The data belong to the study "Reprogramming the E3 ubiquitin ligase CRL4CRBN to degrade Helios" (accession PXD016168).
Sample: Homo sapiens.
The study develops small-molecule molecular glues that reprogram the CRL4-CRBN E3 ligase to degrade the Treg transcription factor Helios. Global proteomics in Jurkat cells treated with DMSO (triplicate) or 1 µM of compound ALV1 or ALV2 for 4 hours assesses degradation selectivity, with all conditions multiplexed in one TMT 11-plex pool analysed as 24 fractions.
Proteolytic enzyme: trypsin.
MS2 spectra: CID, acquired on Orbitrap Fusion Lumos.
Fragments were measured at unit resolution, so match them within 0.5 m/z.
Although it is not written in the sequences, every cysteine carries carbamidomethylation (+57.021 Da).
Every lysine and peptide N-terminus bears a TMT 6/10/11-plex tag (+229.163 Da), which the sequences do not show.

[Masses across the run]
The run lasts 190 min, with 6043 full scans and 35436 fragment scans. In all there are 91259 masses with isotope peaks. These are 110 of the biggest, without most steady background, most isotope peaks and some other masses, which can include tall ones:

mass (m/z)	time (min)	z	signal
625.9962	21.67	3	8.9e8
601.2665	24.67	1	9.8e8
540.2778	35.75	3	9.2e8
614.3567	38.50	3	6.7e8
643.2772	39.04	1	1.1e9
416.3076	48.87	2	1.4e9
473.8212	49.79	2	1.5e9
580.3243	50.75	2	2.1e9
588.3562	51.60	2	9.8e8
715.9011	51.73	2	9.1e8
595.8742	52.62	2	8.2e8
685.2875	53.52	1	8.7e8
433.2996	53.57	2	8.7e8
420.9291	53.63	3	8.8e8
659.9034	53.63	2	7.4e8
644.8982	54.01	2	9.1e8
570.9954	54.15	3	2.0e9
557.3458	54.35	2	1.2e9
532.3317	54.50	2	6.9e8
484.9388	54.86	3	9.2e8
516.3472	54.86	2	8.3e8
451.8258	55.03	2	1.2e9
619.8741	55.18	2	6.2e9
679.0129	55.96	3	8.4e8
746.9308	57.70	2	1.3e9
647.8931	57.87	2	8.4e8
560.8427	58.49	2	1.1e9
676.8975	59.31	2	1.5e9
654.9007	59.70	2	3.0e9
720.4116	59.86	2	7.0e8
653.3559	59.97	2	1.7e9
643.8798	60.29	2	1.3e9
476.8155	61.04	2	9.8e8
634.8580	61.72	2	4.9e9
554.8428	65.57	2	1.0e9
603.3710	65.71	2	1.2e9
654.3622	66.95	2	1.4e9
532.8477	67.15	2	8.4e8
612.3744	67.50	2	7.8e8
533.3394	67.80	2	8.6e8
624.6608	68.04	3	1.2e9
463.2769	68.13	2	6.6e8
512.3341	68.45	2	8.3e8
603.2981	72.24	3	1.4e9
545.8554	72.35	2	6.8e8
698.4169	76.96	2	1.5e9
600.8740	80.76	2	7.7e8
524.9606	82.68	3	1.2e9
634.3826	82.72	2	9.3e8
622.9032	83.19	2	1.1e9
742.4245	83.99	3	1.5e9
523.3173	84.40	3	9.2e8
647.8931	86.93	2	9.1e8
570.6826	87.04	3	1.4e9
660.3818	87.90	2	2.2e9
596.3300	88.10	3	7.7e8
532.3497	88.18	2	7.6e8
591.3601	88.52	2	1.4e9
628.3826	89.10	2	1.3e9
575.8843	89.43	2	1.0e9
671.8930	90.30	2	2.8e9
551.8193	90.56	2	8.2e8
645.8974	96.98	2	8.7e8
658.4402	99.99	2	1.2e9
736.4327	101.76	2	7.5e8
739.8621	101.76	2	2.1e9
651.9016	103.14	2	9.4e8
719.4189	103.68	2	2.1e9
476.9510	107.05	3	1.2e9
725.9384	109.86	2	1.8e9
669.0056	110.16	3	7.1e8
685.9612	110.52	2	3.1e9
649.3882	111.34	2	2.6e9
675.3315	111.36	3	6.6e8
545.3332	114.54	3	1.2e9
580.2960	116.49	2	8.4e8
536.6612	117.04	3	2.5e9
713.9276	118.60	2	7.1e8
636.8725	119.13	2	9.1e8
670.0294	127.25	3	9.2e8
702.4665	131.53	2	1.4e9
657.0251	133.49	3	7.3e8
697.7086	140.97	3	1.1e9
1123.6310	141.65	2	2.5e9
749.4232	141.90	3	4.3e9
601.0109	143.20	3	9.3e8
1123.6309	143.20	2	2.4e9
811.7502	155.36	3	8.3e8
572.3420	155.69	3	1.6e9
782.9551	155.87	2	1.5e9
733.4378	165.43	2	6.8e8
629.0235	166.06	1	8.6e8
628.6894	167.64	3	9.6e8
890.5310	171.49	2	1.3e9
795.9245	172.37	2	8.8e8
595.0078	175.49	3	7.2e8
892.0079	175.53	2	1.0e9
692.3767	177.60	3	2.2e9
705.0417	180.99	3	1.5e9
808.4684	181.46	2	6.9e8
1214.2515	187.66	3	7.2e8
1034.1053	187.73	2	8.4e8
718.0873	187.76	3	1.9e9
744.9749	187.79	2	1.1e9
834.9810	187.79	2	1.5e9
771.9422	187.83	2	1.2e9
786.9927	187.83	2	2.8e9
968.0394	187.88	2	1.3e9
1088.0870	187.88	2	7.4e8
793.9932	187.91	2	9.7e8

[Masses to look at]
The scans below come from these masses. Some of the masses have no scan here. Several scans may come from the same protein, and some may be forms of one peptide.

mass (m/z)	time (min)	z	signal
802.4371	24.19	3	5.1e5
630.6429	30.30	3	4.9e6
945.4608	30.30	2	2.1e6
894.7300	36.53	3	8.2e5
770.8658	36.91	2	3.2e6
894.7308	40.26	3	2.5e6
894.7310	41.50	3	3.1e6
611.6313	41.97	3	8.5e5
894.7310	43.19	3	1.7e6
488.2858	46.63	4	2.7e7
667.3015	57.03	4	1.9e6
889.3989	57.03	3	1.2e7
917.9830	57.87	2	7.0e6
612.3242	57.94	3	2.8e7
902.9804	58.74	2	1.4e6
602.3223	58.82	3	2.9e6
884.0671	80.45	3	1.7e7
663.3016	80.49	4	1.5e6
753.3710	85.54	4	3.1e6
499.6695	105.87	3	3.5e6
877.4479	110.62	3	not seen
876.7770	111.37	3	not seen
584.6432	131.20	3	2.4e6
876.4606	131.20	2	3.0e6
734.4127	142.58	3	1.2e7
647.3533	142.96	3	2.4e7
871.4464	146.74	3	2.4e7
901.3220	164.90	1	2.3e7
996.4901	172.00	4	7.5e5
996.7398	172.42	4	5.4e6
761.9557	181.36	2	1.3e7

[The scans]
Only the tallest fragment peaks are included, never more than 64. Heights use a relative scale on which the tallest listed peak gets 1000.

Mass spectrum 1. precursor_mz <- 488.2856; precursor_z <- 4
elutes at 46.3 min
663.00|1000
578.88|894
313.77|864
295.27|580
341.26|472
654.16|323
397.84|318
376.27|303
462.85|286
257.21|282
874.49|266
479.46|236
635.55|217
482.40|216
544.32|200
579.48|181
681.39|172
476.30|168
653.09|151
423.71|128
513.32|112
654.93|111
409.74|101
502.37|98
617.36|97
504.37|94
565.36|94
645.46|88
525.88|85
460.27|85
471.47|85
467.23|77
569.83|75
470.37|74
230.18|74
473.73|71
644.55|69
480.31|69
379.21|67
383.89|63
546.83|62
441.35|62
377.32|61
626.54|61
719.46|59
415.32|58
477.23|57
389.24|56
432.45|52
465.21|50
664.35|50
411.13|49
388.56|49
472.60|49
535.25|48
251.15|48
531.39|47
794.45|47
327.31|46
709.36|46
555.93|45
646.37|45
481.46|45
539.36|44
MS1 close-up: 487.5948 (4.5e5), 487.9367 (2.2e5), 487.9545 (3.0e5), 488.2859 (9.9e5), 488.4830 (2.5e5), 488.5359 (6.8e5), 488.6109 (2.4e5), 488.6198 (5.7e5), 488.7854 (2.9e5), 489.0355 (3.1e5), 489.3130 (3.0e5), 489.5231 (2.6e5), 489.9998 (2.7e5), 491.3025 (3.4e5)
Fragment matches: 376.27 = y1, 513.32 = y2, 257.21 = y2(2+), 313.77 = y3(2+), 471.47 = y6(2+), 578.88 = y8(2+), 635.55 = y9(2+), 544.32 = b3, 681.39 = b4, 341.26 = b4(2+), 794.45 = b5, 397.84 = b5(2+), 441.35 = b6(2+), 555.93 = b8(2+), 663.00 = b10(2+), 719.46 = b11(2+), 525.88 = b12(3+), 664.35 = b4-17, 377.32 = y1 iso1
Proposed peptide: SINHISQTVDIHK (almost certain, 99%)

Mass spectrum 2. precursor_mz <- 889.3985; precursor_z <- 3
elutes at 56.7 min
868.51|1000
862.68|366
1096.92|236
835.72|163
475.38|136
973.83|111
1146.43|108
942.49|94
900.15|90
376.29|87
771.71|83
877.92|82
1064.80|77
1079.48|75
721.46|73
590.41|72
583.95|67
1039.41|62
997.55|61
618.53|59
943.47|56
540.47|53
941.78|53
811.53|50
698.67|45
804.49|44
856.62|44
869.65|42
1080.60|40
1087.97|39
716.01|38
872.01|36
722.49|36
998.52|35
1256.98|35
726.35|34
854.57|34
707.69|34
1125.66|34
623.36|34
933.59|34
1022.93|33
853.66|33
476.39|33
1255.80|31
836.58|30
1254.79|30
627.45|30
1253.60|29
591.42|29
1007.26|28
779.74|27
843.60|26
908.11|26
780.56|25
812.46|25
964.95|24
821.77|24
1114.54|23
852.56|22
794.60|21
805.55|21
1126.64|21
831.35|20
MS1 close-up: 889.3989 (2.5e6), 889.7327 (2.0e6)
Fragment matches: 376.29 = y1, 475.38 = y2, 590.41 = y3, 721.46 = y4, 868.51 = y5, 997.55 = y6, 1125.66 = y7, 794.60 = y11(2+), 862.68 = y12(2+), 623.36 = b3, 811.53 = b5, 942.49 = b6, 1079.48 = b7, 771.71 = b11(2+), 835.72 = b12(2+), 900.15 = b13(2+), 973.83 = b14(2+), 1096.92 = b16(2+), 1146.43 = b17(2+), 591.42 = y3 iso1, 722.49 = y4 iso1, 812.46 = b5 iso1, 869.65 = y5 iso1, 943.47 = b6 iso1, 998.52 = y6 iso1, 1080.60 = b7 iso1, 1126.64 = y7 iso1
Proposed peptide: TYEGMMHSSCQQEM[Oxidation]MDVK (highly likely, 90%) / TYEGMMHSSCQQEMM[Oxidation]DVK (less likely, 10%)
The doubt is over which residue is modified.

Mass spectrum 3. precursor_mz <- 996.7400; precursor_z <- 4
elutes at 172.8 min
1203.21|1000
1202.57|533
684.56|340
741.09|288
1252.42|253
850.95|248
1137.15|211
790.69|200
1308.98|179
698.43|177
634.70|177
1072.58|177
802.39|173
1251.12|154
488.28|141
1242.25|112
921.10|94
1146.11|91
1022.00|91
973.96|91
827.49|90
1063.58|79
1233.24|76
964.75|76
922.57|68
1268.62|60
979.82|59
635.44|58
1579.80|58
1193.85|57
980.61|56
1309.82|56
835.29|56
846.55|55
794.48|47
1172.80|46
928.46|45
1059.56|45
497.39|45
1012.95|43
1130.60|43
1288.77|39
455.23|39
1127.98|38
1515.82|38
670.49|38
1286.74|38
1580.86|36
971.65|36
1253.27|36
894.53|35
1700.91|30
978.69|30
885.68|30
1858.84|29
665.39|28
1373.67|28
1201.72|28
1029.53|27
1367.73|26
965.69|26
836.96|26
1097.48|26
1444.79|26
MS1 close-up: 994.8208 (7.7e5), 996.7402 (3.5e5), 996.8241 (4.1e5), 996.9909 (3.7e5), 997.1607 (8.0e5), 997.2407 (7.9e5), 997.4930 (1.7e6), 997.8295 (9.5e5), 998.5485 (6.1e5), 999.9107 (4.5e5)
Fragment matches: 698.43 = y5, 1373.67 = y11, 1202.57 = y21(2+), 802.39 = y21(3+), 1252.42 = y22(2+), 835.29 = y22(3+), 1308.98 = y23(2+), 794.48 = b5, 922.57 = b6, 1268.62 = b9, 1367.73 = b10, 684.56 = b10(2+), 1579.80 = b12, 790.69 = b12(2+), 894.53 = a6, 634.70 = b4 or b9(2+), 741.09 = y19(3+) or b11(2+), 1580.86 = b12 iso1
Proposed peptide: LAGYCQACDVLVPSSDSTSQQLTPYSQVHICLR picked at isotope +1 (highly likely, 90%)

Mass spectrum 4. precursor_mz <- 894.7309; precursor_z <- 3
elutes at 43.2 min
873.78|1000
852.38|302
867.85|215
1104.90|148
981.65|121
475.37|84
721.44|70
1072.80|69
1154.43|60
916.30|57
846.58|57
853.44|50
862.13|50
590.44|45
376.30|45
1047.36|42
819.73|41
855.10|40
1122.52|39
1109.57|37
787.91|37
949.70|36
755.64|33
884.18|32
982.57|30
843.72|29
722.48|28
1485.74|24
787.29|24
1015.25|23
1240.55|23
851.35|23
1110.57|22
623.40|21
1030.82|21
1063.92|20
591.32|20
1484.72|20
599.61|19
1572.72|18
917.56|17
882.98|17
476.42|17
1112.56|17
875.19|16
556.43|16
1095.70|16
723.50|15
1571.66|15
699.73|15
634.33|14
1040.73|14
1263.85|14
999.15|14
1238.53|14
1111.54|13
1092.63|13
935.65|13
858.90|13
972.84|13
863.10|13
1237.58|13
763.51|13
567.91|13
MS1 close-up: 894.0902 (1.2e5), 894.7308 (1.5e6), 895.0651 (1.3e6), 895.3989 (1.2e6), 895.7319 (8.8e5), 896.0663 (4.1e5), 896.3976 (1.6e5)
Compared with scan 2, this peptide measures about 16.00 Da heavier. Shared peaks include that scan's b3, y1, y2, y3 and y4. Shifted by that mass, divided by the ion's charge: scan 2's b16(2+) to 1104.90.
Fragment matches: 376.30 = y1, 475.37 = y2, 590.44 = y3, 721.44 = y4, 852.38 = y5, 1109.57 = y7, 1484.72 = y10, 855.10 = y12(2+), 623.40 = b3, 787.29 = b11(2+), 851.35 = b12(2+), 1104.90 = b16(2+), 981.65 = b14(2+) or y6, 476.42 = y2 iso1, 591.32 = y3 iso1, 722.48 = y4 iso1, 853.44 = y5 iso1, 1110.57 = y7 iso1
Proposed peptide: TYEGM[Oxidation]M[Oxidation]HSSCQQEMMDVK (almost certain, 99%)

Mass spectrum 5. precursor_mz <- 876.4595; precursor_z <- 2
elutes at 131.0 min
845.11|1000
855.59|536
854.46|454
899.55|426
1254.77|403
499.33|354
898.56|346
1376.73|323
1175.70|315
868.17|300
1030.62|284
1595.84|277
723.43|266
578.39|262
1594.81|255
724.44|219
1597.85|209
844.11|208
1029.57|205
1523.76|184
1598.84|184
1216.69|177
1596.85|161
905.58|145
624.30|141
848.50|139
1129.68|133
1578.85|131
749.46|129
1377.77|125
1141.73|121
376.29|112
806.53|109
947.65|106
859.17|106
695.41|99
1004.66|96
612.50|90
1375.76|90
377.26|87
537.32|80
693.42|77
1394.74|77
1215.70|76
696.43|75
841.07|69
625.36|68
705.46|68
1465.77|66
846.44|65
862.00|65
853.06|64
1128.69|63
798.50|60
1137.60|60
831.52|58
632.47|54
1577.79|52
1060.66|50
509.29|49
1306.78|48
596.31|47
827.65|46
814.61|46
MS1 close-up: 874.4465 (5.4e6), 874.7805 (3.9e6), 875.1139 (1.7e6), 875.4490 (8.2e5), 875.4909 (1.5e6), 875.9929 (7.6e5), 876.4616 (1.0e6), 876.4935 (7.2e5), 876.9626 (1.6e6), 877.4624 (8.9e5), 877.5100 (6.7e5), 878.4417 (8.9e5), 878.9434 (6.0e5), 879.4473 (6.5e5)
Fragment matches: 898.56 = y9, 1029.57 = y10, 1128.69 = y11, 1215.70 = y12, 1375.76 = y13, 377.26 = b1, 537.32 = b2, 624.30 = b3, 723.43 = b4, 854.46 = b5, 1577.79 = b13, 705.46 = b4-18, 1376.73 = b11-17, 509.29 = a2, 596.31 = a3, 695.41 = a4, 625.36 = b3 iso1, 1377.77 = b11-17 iso1
Proposed peptide: FCSVMPANSGLALR (highly likely, 90%)

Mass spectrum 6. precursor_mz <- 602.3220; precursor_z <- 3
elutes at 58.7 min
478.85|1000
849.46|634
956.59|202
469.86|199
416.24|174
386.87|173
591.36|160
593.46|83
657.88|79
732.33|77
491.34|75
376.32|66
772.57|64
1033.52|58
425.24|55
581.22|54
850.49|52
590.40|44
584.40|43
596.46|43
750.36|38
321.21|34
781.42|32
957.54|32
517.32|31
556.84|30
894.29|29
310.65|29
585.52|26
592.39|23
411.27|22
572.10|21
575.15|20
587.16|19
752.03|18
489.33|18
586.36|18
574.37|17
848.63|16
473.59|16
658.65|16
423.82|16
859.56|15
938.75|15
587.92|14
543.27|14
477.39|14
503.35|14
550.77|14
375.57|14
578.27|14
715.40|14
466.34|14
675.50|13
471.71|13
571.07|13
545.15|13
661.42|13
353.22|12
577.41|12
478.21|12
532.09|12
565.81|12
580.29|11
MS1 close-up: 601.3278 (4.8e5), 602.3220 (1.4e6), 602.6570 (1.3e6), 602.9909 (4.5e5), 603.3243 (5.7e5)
Fragment matches: 376.32 = y1, 491.34 = y2, 772.57 = y5, 386.87 = y5(2+), 956.59 = y7, 478.85 = y7(2+), 572.10 = y9(2+), 750.36 = b5, 849.46 = b6, 425.24 = b6(2+), 1033.52 = b8, 517.32 = b8(2+), 657.88 = b11(2+), 469.86 = y7-18(2+), 732.33 = b5-18, 416.24 = b6-18(2+), 556.84 = b9-18(2+), 850.49 = b6 iso1, 957.54 = y7 iso1
Proposed peptide: SADCSVPSPALDK (almost certain, 99%)

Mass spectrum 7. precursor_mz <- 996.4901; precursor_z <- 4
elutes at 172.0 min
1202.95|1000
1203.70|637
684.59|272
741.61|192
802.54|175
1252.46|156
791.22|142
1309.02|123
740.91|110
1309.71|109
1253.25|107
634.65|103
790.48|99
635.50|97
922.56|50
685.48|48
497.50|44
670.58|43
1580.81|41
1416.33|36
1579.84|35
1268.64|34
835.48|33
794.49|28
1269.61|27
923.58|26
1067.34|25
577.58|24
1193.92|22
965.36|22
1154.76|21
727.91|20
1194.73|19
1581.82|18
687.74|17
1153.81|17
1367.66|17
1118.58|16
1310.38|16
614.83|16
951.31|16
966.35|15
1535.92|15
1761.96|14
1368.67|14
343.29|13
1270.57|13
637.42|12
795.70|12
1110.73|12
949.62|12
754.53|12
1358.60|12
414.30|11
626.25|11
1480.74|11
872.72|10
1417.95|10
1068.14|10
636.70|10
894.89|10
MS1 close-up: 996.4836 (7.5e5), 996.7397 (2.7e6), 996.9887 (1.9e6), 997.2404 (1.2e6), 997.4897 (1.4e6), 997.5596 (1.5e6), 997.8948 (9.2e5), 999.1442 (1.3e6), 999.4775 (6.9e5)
Fragment matches: 1067.34 = y18(2+), 1202.95 = y21(2+), 802.54 = y21(3+), 1252.46 = y22(2+), 835.48 = y22(3+), 1309.02 = y23(2+), 343.29 = b1, 794.49 = b5, 922.56 = b6, 497.50 = b7(2+), 577.58 = b8(2+), 1268.64 = b9, 1367.66 = b10, 684.59 = b10(2+), 1480.74 = b11, 1579.84 = b12, 790.48 = b12(2+), 740.91 = y19(3+) or b11(2+), 923.58 = b6 iso1, 1269.61 = b9 iso1, 1368.67 = b10 iso1, 1580.81 = b12 iso1
Proposed peptide: LAGYCQACDVLVPSSDSTSQQLTPYSQVHICLR (highly likely, 90%)

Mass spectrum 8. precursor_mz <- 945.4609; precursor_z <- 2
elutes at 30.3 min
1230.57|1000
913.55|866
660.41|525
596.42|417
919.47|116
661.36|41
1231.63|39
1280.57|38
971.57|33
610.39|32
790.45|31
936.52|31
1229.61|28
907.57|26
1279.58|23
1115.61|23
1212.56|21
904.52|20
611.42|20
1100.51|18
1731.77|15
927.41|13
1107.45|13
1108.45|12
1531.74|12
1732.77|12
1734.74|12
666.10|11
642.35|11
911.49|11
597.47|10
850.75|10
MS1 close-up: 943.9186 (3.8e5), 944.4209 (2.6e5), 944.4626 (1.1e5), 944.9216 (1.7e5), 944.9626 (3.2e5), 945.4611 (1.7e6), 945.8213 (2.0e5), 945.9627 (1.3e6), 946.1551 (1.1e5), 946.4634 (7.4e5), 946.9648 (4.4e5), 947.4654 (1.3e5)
Fragment matches: 660.41 = y5, 971.57 = y8, 1229.61 = y10, 661.36 = b4, 790.45 = b5, 919.47 = b6, 1115.61 = b8, 1230.57 = b9, 642.35 = y5-18, 936.52 = precursor-18(2+), 1231.63 = b9 iso1
Proposed peptide: SSQEEEPVDPQLM[Oxidation]R (highly likely, 90%)

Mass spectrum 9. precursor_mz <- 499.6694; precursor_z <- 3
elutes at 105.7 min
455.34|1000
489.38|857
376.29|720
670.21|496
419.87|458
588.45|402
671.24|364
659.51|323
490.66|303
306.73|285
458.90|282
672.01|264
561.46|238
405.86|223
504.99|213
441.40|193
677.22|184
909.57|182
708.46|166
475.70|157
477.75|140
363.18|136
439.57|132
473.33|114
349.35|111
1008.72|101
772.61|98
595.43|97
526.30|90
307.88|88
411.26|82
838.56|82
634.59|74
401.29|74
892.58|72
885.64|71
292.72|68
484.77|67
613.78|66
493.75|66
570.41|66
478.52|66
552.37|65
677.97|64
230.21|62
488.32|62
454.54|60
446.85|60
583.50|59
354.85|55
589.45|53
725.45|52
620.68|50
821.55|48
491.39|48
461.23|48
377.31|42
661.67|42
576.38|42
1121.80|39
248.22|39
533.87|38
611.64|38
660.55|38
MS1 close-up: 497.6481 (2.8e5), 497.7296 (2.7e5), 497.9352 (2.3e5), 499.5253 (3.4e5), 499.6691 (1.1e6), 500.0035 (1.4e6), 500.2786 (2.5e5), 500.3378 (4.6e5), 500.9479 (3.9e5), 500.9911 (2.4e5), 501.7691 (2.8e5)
Fragment matches: 376.29 = y1, 489.38 = y2, 588.45 = y3, 659.51 = y4, 772.61 = y5, 885.64 = y6, 306.73 = b3(2+), 725.45 = b4, 363.18 = b4(2+), 838.56 = b5, 419.87 = b5(2+), 909.57 = b6, 1008.72 = b7, 504.99 = b7(2+), 1121.80 = b8, 561.46 = b8(2+), 570.41 = y3-18, 595.43 = b3-17, 708.46 = b4-17, 821.55 = b5-17, 892.58 = b6-17, 552.37 = b8-18(2+), 411.26 = b5-17(2+) or b5-18(2+), 455.34 = a2 or b6(2+), 377.31 = y1 iso1, 589.45 = y3 iso1, 660.55 = y4 iso1
Proposed peptide: RPELLAVIK (almost certain, 99%)

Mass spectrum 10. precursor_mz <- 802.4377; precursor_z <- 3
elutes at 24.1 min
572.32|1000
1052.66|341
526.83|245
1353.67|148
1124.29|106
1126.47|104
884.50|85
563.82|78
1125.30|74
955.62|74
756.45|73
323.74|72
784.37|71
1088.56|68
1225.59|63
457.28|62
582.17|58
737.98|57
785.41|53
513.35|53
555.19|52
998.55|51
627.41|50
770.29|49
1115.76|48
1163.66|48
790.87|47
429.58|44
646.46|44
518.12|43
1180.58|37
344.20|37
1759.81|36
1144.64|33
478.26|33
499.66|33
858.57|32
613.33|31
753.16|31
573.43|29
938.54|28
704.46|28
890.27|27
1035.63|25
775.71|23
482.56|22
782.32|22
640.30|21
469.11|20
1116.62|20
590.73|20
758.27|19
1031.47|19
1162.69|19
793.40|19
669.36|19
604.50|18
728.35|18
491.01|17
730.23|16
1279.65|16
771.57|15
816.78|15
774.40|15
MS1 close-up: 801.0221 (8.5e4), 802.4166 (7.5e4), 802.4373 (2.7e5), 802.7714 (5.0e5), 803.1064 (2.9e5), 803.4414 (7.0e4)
Fragment matches: 646.46 = y3, 323.74 = y3(2+), 858.57 = y5, 955.62 = y6, 478.26 = y6(2+), 1052.66 = y7, 526.83 = y7(2+), 1180.58 = y8, 704.46 = y10(2+), 890.27 = y13(2+), 513.35 = b3, 627.41 = b4, 756.45 = b5, 884.50 = b6, 998.55 = b7, 1126.47 = b8, 563.82 = b8(2+), 1225.59 = b9, 613.33 = b9(2+), 1353.67 = b10, 1759.81 = b14, 1035.63 = y7-17, 1163.66 = y8-17
Proposed peptide: PSVNEQNQVQPPPDNKR (almost certain, 99%)

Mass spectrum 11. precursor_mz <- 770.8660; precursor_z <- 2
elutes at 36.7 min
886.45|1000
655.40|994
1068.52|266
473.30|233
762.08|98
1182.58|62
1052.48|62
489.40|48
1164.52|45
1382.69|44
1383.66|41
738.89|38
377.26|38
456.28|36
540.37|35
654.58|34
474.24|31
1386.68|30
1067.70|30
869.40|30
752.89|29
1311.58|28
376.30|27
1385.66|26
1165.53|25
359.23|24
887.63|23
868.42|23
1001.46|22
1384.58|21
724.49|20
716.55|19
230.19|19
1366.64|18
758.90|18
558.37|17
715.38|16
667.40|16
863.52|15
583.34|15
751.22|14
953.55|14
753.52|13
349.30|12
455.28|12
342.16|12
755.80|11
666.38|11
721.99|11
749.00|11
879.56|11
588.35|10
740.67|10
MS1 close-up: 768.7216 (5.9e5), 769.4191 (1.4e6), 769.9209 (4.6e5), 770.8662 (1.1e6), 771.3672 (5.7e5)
Fragment matches: 359.23 = y3, 473.30 = y4, 886.45 = y8, 1001.46 = y9, 377.26 = b1, 540.37 = b2, 655.40 = b3, 1068.52 = b7, 1182.58 = b8, 1366.64 = b10, 456.28 = y4-17, 868.42 = y8-18, 869.40 = y8-17, 349.30 = a1, 762.08 = precursor-18(2+), 474.24 = y4 iso1, 887.63 = y8 iso1
Proposed peptide: FYDPSNDNPSR (almost certain, 99%)

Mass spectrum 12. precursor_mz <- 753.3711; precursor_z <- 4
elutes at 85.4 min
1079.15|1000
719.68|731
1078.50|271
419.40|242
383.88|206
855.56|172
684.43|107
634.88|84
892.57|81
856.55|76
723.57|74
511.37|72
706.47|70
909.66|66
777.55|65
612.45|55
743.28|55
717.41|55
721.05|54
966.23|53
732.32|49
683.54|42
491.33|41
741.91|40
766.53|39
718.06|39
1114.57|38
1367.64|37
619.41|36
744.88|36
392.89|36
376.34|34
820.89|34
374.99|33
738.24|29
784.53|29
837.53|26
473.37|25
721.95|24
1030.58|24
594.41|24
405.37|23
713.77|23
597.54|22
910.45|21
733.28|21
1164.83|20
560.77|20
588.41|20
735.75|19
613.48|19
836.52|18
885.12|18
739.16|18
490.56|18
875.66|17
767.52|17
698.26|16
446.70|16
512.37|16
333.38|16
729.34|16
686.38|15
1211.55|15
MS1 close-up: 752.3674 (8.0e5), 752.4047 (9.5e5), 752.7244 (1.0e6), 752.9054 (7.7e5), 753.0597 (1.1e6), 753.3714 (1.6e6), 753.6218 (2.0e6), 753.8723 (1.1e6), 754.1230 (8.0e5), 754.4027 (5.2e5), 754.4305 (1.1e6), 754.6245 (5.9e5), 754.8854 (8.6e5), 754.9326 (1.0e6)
Fragment matches: 909.66 = y15(2+), 966.23 = y16(2+), 1078.50 = y18(2+), 719.68 = y18(3+), 511.37 = b3, 612.45 = b4, 683.54 = b5, 784.53 = b6, 855.56 = b7, 706.47 = y6-18, 594.41 = b4-18, 766.53 = b6-18, 383.88 = b6-18(2+), 837.53 = b7-18, 419.40 = b7-18(2+), 512.37 = b3 iso1, 613.48 = b4 iso1, 767.52 = b6-18 iso1, 856.55 = b7 iso1
Proposed peptide: APLTATAPQLDDEEM[Oxidation]YSAHMPAHLR (about even, 45%) / APLTATAPQLDDEEMYSAHM[Oxidation]PAHLR (about even, 45%)
The doubt is over which residue is modified.

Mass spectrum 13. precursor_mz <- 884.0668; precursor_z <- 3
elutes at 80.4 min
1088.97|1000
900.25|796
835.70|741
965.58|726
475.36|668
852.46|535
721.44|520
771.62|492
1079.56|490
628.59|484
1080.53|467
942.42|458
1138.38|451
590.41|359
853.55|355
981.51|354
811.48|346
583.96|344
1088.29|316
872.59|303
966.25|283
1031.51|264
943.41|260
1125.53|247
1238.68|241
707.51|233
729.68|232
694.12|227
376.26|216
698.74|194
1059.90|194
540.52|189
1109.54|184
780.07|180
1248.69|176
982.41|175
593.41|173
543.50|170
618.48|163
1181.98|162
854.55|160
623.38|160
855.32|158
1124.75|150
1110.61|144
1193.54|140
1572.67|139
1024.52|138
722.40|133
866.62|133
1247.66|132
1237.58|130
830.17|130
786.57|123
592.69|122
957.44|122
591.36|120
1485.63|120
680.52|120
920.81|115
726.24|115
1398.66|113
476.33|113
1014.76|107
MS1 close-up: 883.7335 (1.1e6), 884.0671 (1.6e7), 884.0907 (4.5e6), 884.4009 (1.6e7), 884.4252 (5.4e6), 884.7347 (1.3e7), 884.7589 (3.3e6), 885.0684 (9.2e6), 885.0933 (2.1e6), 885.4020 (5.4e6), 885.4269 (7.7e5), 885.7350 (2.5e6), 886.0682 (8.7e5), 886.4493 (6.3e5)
Compared with scan 2, the neutral mass is about 16.00 Da lighter. Shared peaks include that scan's b6, b11(2+), b12(2+), b13(2+), y1, y2, y3 and y4. Moved by the same mass, divided by the ion's charge: scan 2's b14(2+) to 965.58, b17(2+) to 1138.38, y5 to 852.46, y6 to 981.51, y7 to 1109.54.
Fragment matches: 376.26 = y1, 475.36 = y2, 590.41 = y3, 721.44 = y4, 852.46 = y5, 981.51 = y6, 1109.54 = y7, 1237.58 = y8, 786.57 = y11(2+), 920.81 = y13(2+), 1014.76 = y15(2+), 623.38 = b3, 811.48 = b5, 942.42 = b6, 540.52 = b7(2+), 583.96 = b8(2+), 707.51 = b10(2+), 771.62 = b11(2+), 835.70 = b12(2+), 900.25 = b13(2+), 965.58 = b14(2+), 1088.29 = b16(2+), 1138.38 = b17(2+), 618.48 = b9-18(2+), 591.36 = y3 iso1, 722.40 = y4 iso1, 853.55 = y5 iso1, 943.41 = b6 iso1, 982.41 = y6 iso1, 1110.61 = y7 iso1
Proposed peptide: TYEGMMHSSCQQEMMDVK (almost certain, 99%)

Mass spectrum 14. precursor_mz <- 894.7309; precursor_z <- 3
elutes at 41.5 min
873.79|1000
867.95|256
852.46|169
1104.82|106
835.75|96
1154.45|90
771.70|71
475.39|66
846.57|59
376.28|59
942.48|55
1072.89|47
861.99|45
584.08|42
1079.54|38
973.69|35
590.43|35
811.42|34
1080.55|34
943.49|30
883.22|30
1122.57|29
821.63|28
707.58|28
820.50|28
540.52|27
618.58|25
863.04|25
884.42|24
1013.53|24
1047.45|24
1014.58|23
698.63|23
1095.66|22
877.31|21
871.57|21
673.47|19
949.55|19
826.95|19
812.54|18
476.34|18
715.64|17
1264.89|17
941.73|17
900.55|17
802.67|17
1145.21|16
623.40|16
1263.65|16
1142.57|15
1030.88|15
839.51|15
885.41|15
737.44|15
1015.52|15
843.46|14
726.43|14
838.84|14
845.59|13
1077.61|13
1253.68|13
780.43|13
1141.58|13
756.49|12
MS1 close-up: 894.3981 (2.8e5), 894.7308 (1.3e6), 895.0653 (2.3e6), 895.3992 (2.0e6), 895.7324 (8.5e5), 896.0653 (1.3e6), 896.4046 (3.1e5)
Same precursor as scan 4, but 2 min earlier. A modification may sit on another residue here, which would move the fragments between the two sites. Shared peaks include that scan's b16(2+), y1, y2 and y3.
Fragment matches: 376.28 = y1, 475.39 = y2, 590.43 = y3, 1013.53 = y6, 811.42 = b5, 942.48 = b6, 1079.54 = b7, 707.58 = b10(2+), 835.75 = b12(2+), 1104.82 = b16(2+), 1154.45 = b17(2+), 861.99 = y12-18(2+), 812.54 = b5 iso1, 943.49 = b6 iso1
Proposed peptide: TYEGMMHSSCQQEM[Oxidation]M[Oxidation]DVK (almost certain, 99%)

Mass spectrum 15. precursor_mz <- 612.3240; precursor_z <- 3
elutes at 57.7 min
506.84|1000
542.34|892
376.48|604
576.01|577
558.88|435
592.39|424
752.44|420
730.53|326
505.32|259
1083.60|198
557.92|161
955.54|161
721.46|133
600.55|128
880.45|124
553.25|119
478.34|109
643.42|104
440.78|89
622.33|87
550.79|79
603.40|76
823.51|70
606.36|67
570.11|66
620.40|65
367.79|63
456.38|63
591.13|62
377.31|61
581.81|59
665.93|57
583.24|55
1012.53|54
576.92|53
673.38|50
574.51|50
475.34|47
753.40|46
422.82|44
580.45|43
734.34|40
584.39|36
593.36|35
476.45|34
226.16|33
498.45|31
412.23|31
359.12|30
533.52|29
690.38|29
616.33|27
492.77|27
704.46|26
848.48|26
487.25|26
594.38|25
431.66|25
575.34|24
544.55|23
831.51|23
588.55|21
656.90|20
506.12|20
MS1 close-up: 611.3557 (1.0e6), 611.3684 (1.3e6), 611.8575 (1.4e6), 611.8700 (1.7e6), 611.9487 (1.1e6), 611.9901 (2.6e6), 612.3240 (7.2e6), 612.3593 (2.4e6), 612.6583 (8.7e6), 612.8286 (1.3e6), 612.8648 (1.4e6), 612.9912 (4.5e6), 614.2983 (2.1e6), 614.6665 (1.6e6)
Fragment matches: 376.48 = y1, 505.32 = y2, 592.39 = y3, 752.44 = y4, 823.51 = y5, 412.23 = y5(2+), 880.45 = y6, 440.78 = y6(2+), 553.25 = y8(2+), 581.81 = y9(2+), 690.38 = y11(2+), 456.38 = b2, 616.33 = b3, 673.38 = b4, 955.54 = b7, 478.34 = b7(2+), 1012.53 = b8, 506.84 = b8(2+), 1083.60 = b9, 542.34 = b9(2+), 622.33 = b10(2+), 665.93 = b11(2+), 656.90 = b11-18(2+), 721.46 = b12-18(2+), 730.53 = b12(2+) or b5, 377.31 = y1 iso1, 506.12 = y2 iso1, 593.36 = y3 iso1, 753.40 = y4 iso1
Proposed peptide: LLCGGPQGACSEK (almost certain, 99%)

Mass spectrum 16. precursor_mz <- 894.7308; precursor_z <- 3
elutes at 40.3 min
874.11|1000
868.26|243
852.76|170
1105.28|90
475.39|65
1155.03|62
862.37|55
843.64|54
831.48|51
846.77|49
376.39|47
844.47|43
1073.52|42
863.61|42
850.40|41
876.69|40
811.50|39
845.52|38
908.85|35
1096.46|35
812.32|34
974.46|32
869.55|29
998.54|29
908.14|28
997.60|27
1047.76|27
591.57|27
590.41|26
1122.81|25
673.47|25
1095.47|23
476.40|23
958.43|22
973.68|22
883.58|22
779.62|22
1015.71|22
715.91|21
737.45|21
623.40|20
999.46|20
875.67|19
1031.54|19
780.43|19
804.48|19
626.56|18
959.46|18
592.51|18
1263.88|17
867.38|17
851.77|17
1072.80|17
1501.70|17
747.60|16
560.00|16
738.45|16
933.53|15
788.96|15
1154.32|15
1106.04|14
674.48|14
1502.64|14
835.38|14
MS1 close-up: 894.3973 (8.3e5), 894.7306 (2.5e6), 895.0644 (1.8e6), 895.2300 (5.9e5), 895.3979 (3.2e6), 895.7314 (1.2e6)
Same precursor as scan 4, but 3 min earlier. A modification may sit on another residue here, which would move the fragments between the two sites. Shared peaks include scan 4's b3, y1, y2 and y3.
Fragment matches: 376.39 = y1, 475.39 = y2, 590.41 = y3, 737.45 = y4, 868.26 = y5, 997.60 = y6, 623.40 = b3, 811.50 = b5, 958.43 = b6, 779.62 = b11(2+), 843.64 = b12(2+), 908.14 = b13(2+), 973.68 = b14(2+)
Proposed peptide: TYEGMM[Oxidation]HSSCQQEMM[Oxidation]DVK (more likely than not, 75%) / TYEGM[Oxidation]MHSSCQQEMM[Oxidation]DVK (less likely, 20%)
The doubt is over which residue is modified.

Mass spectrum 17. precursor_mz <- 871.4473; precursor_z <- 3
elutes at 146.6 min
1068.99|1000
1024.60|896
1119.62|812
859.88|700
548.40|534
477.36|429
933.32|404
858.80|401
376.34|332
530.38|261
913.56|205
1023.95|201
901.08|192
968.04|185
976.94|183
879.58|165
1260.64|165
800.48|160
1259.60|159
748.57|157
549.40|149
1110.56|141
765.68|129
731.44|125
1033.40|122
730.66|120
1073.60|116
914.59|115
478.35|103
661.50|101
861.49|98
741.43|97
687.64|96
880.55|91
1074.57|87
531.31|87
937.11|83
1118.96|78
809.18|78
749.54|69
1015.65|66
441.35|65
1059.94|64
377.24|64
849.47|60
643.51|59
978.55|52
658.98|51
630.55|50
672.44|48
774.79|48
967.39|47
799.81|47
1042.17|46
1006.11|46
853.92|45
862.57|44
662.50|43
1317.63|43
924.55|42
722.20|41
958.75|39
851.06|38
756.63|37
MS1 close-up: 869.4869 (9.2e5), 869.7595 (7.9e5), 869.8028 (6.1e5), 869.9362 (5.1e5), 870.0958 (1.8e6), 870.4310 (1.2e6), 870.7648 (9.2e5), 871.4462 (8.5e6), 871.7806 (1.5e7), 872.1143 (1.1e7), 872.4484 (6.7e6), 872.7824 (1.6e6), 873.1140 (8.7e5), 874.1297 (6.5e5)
Fragment matches: 376.34 = y1, 477.36 = y2, 548.40 = y3, 661.50 = y4, 748.57 = y5, 879.58 = y6, 978.55 = y7, 672.44 = b4, 800.48 = b5, 913.56 = b6, 1073.60 = b7, 1259.60 = b8, 687.64 = b10(2+), 933.32 = b15(2+), 976.94 = b16(2+), 1033.40 = b17(2+), 1068.99 = b18(2+), 530.38 = y3-18, 643.51 = y4-18, 861.49 = y6-18, 765.68 = b12-18(2+), 858.80 = b14-18(2+), 1023.95 = b17-18(2+), 377.24 = y1 iso1, 478.35 = y2 iso1, 531.31 = y3-18 iso1, 549.40 = y3 iso1, 662.50 = y4 iso1, 749.54 = y5 iso1, 880.55 = y6 iso1, 914.59 = b6 iso1, 1074.57 = b7 iso1
Proposed peptide: QQGEQICWGGSSSVMSLATK (almost certain, 99%)

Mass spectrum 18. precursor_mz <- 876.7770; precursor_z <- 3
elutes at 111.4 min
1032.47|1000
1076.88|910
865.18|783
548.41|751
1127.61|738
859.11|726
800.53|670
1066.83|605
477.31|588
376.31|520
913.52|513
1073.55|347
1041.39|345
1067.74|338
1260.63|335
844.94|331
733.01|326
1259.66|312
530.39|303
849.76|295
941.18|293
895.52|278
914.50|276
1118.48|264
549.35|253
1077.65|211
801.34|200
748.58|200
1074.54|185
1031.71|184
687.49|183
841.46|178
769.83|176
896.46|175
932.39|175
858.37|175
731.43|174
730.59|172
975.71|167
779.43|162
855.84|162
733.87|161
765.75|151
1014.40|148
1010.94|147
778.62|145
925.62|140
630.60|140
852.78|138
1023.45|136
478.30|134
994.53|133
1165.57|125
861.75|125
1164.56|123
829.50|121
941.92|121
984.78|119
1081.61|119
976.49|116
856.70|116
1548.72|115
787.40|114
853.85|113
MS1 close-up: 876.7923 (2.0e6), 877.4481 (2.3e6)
Against scan 17, this peptide measures about 15.99 Da heavier. Shared peaks include scan 17's b6, b7, b8, b10(2+), y1, y2, y3 and y5. Shifted by that mass, divided by the ion's charge: scan 17's b15(2+) to 941.18, b16(2+) to 984.78, b17(2+) to 1041.39, b18(2+) to 1076.88, y6 to 895.52.
Fragment matches: 376.31 = y1, 477.31 = y2, 548.41 = y3, 748.58 = y5, 895.52 = y6, 994.53 = y7, 1081.61 = y8, 778.62 = y13(2+), 800.53 = b5, 913.52 = b6, 1073.55 = b7, 1259.66 = b8, 687.49 = b10(2+), 941.18 = b15(2+), 984.78 = b16(2+), 1041.39 = b17(2+), 1076.88 = b18(2+), 530.39 = y3-18, 975.71 = b16-18(2+), 730.59 = y5-18 or b11(2+), 858.37 = y14(2+) or b14-18(2+), 478.30 = y2 iso1, 549.35 = y3 iso1, 801.34 = b5 iso1, 914.50 = b6 iso1, 1074.54 = b7 iso1
Proposed peptide: QQGEQICWGGSSSVM[Oxidation]SLATK (almost certain, 99%)

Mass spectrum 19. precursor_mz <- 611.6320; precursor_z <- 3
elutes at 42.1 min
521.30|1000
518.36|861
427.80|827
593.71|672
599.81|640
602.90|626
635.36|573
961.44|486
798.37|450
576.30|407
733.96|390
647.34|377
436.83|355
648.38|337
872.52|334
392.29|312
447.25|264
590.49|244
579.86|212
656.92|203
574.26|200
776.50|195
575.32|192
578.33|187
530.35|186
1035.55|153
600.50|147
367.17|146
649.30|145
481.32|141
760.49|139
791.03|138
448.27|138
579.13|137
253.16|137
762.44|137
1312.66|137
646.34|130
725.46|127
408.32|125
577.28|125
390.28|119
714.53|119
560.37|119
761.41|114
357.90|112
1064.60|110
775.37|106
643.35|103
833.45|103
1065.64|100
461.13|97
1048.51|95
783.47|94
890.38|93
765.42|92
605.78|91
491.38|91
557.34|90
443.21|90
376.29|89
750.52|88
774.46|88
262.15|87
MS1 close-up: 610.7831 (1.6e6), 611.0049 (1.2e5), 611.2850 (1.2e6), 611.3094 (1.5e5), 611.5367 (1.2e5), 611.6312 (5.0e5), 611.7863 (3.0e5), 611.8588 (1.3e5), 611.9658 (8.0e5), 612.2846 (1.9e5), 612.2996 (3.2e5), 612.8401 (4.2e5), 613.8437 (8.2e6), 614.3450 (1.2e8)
Fragment matches: 253.16 = y2, 367.17 = y3, 521.30 = y5, 635.36 = y6, 798.37 = y7, 961.44 = y8, 481.32 = y8(2+), 560.37 = y10(2+), 643.35 = b5, 714.53 = b6, 872.52 = b8, 436.83 = b8(2+), 1035.55 = b9, 518.36 = b9(2+), 599.81 = b10(2+), 1312.66 = b11, 656.92 = b11(2+), 733.96 = b13(2+), 791.03 = b14(2+), 783.47 = b7-18, 427.80 = b8-18(2+), 605.78 = precursor-18(3+)
Proposed peptide: AAEAAASAYYNPGNPH (almost certain, 99%)

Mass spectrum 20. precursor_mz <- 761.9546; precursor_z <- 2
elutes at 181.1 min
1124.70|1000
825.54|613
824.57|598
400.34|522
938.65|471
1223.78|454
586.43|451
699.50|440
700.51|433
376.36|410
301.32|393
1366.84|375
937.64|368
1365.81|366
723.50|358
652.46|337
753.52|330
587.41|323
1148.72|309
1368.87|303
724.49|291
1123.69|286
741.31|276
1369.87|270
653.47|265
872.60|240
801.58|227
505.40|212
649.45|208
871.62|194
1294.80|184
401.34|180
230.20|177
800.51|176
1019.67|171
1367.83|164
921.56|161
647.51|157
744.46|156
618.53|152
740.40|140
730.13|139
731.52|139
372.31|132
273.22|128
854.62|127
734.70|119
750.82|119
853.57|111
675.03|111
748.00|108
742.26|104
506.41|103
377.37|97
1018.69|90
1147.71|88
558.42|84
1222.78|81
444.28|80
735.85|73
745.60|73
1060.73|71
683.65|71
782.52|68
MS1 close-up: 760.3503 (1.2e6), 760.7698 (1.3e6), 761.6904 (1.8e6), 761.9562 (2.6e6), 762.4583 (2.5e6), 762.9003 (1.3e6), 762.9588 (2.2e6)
Fragment matches: 376.36 = y1, 505.40 = y2, 652.46 = y3, 723.50 = y4, 824.57 = y5, 937.64 = y6, 1123.69 = y7, 1222.78 = y8, 301.32 = b1, 400.34 = b2, 586.43 = b3, 699.50 = b4, 800.51 = b5, 871.62 = b6, 1018.69 = b7, 1147.71 = b8, 782.52 = b5-18, 853.57 = b6-18, 273.22 = a1, 372.31 = a2, 558.42 = a3, 377.37 = y1 iso1, 401.34 = b2 iso1
Proposed peptide: AVWLTAFEK (almost certain, 99%)

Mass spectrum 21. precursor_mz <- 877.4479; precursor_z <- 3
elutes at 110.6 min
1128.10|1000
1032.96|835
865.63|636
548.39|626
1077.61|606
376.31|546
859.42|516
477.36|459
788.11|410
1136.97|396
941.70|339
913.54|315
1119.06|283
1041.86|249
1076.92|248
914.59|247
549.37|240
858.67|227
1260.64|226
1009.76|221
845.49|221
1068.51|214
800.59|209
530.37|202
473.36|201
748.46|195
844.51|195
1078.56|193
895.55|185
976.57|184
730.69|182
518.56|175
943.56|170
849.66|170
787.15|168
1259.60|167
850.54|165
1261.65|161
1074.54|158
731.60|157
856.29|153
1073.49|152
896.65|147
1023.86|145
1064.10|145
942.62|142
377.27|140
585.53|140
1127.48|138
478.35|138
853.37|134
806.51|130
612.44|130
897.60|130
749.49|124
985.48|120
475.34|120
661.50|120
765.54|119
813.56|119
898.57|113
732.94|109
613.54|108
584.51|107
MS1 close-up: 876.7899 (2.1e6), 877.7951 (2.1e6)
Fragment matches: 376.31 = y1, 477.36 = y2, 548.39 = y3, 661.50 = y4, 748.46 = y5, 895.55 = y6, 800.59 = b5, 913.54 = b6, 1073.49 = b7, 1259.60 = b8, 530.37 = y3-18, 976.57 = y7-18, 765.54 = b12-18(2+), 858.67 = y14(2+) or b14-18(2+), 377.27 = y1 iso1, 478.35 = y2 iso1, 549.37 = y3 iso1, 749.49 = y5 iso1
Proposed peptide: QQGEQICWGGSSSVM[Oxidation]SLATK picked at isotope +2 (almost certain, 98%)

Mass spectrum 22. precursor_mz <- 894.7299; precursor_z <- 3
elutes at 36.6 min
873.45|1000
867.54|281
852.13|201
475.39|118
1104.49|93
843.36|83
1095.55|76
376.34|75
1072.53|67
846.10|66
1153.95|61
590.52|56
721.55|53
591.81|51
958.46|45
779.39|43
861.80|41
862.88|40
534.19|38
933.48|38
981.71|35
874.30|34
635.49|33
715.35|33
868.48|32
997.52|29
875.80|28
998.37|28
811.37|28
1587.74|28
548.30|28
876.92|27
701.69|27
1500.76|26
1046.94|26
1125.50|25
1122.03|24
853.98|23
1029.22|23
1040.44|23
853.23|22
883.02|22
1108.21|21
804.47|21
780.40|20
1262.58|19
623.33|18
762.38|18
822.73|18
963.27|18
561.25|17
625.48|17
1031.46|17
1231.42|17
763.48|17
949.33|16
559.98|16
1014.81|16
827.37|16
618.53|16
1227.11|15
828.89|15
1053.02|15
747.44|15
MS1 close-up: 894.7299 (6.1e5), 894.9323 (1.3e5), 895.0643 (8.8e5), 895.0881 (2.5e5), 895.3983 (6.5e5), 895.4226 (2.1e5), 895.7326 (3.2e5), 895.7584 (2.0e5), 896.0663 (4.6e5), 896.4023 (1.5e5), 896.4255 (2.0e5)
The same precursor as scan 4, but 7 min earlier. A modification may sit on another residue here, which would move the fragments between the two sites. The peaks in common include scan 4's b3, b16(2+), y1, y2, y3 and y4.
Fragment matches: 376.34 = y1, 475.39 = y2, 590.52 = y3, 721.55 = y4, 997.52 = y6, 1125.50 = y7, 1500.76 = y10, 1587.74 = y11, 623.33 = b3, 958.46 = b6, 1095.55 = b7, 548.30 = b7(2+), 591.81 = b8(2+), 635.49 = b9(2+), 715.35 = b10(2+), 779.39 = b11(2+), 843.36 = b12(2+), 1046.94 = b15(2+), 1104.49 = b16(2+), 1153.95 = b17(2+), 853.98 = y12-18(2+)
Proposed peptide: TYEGM[Oxidation]MHSSCQQEM[Oxidation]MDVK (about even, 55%) / TYEGMM[Oxidation]HSSCQQEM[Oxidation]MDVK (about even, 40%)
The doubt is over which residue is modified.

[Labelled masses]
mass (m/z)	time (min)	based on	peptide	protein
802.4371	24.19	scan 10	PSVNEQNQVQPPPDNKR	INTS8
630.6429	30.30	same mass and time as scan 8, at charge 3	SSQEEEPVDPQLM[Oxidation]R	PBX2
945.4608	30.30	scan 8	SSQEEEPVDPQLM[Oxidation]R	PBX2
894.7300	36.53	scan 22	TYEGM[Oxidation]MHSSCQQEM[Oxidation]MDVK (site uncertain)	LYPLA1
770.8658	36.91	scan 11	FYDPSNDNPSR	ZFC3H1
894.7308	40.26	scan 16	TYEGMM[Oxidation]HSSCQQEMM[Oxidation]DVK (site uncertain)	LYPLA1
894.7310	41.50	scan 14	TYEGMMHSSCQQEM[Oxidation]M[Oxidation]DVK	LYPLA1
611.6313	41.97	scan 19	AAEAAASAYYNPGNPH	WBP2
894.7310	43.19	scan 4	TYEGM[Oxidation]M[Oxidation]HSSCQQEMMDVK	LYPLA1
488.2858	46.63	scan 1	SINHISQTVDIHK	ABI1 (or a close relative)
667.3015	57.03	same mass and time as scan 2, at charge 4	TYEGMMHSSCQQEM[Oxidation]MDVK (site uncertain)	LYPLA1
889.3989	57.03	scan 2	TYEGMMHSSCQQEM[Oxidation]MDVK (site uncertain)	LYPLA1
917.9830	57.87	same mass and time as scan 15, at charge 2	LLCGGPQGACSEK	MZB1
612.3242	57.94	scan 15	LLCGGPQGACSEK	MZB1
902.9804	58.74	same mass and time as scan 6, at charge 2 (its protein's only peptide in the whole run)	SADCSVPSPALDK	CBFA2T2 (rests on one peptide)
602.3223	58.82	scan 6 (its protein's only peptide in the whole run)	SADCSVPSPALDK	CBFA2T2 (rests on one peptide)
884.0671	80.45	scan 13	TYEGMMHSSCQQEMMDVK	LYPLA1
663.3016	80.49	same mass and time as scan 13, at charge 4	TYEGMMHSSCQQEMMDVK	LYPLA1
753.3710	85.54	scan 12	APLTATAPQLDDEEM[Oxidation]YSAHMPAHLR (site uncertain)	MZB1
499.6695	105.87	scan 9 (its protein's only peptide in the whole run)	RPELLAVIK	MTRF1L (rests on one peptide)
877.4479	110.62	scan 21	QQGEQICWGGSSSVM[Oxidation]SLATK picked at isotope +2	HAUS7
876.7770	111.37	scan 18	QQGEQICWGGSSSVM[Oxidation]SLATK	HAUS7
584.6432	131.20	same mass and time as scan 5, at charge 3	FCSVMPANSGLALR	ZFC3H1
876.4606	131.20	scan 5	FCSVMPANSGLALR	ZFC3H1
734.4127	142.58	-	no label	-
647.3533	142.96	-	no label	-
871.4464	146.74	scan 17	QQGEQICWGGSSSVMSLATK	HAUS7
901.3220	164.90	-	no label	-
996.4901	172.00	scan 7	LAGYCQACDVLVPSSDSTSQQLTPYSQVHICLR	INTS8
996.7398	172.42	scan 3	LAGYCQACDVLVPSSDSTSQQLTPYSQVHICLR picked at isotope +1	INTS8
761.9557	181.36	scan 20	AVWLTAFEK	ZFC3H1

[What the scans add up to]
- Scans 3, 7 and 10: 2 peptides of Integrator complex subunit 8 (INTS8, Q75QN2). These scans cover residues 61-77 and 302-334 of its 995 residues.
- Scans 5, 11 and 20: 3 peptides of Zinc finger C3H1 domain-containing protein (ZFC3H1, O60293). These scans cover residues 1542-1552, 1657-1665 and 1863-1876 of its 1989 residues.
- Scans 12 and 15: 2 peptides of Marginal zone B- and B1-cell-specific protein (MZB1, Q8WU39). These scans cover residues 25-49 and 169-181 of its 189 residues.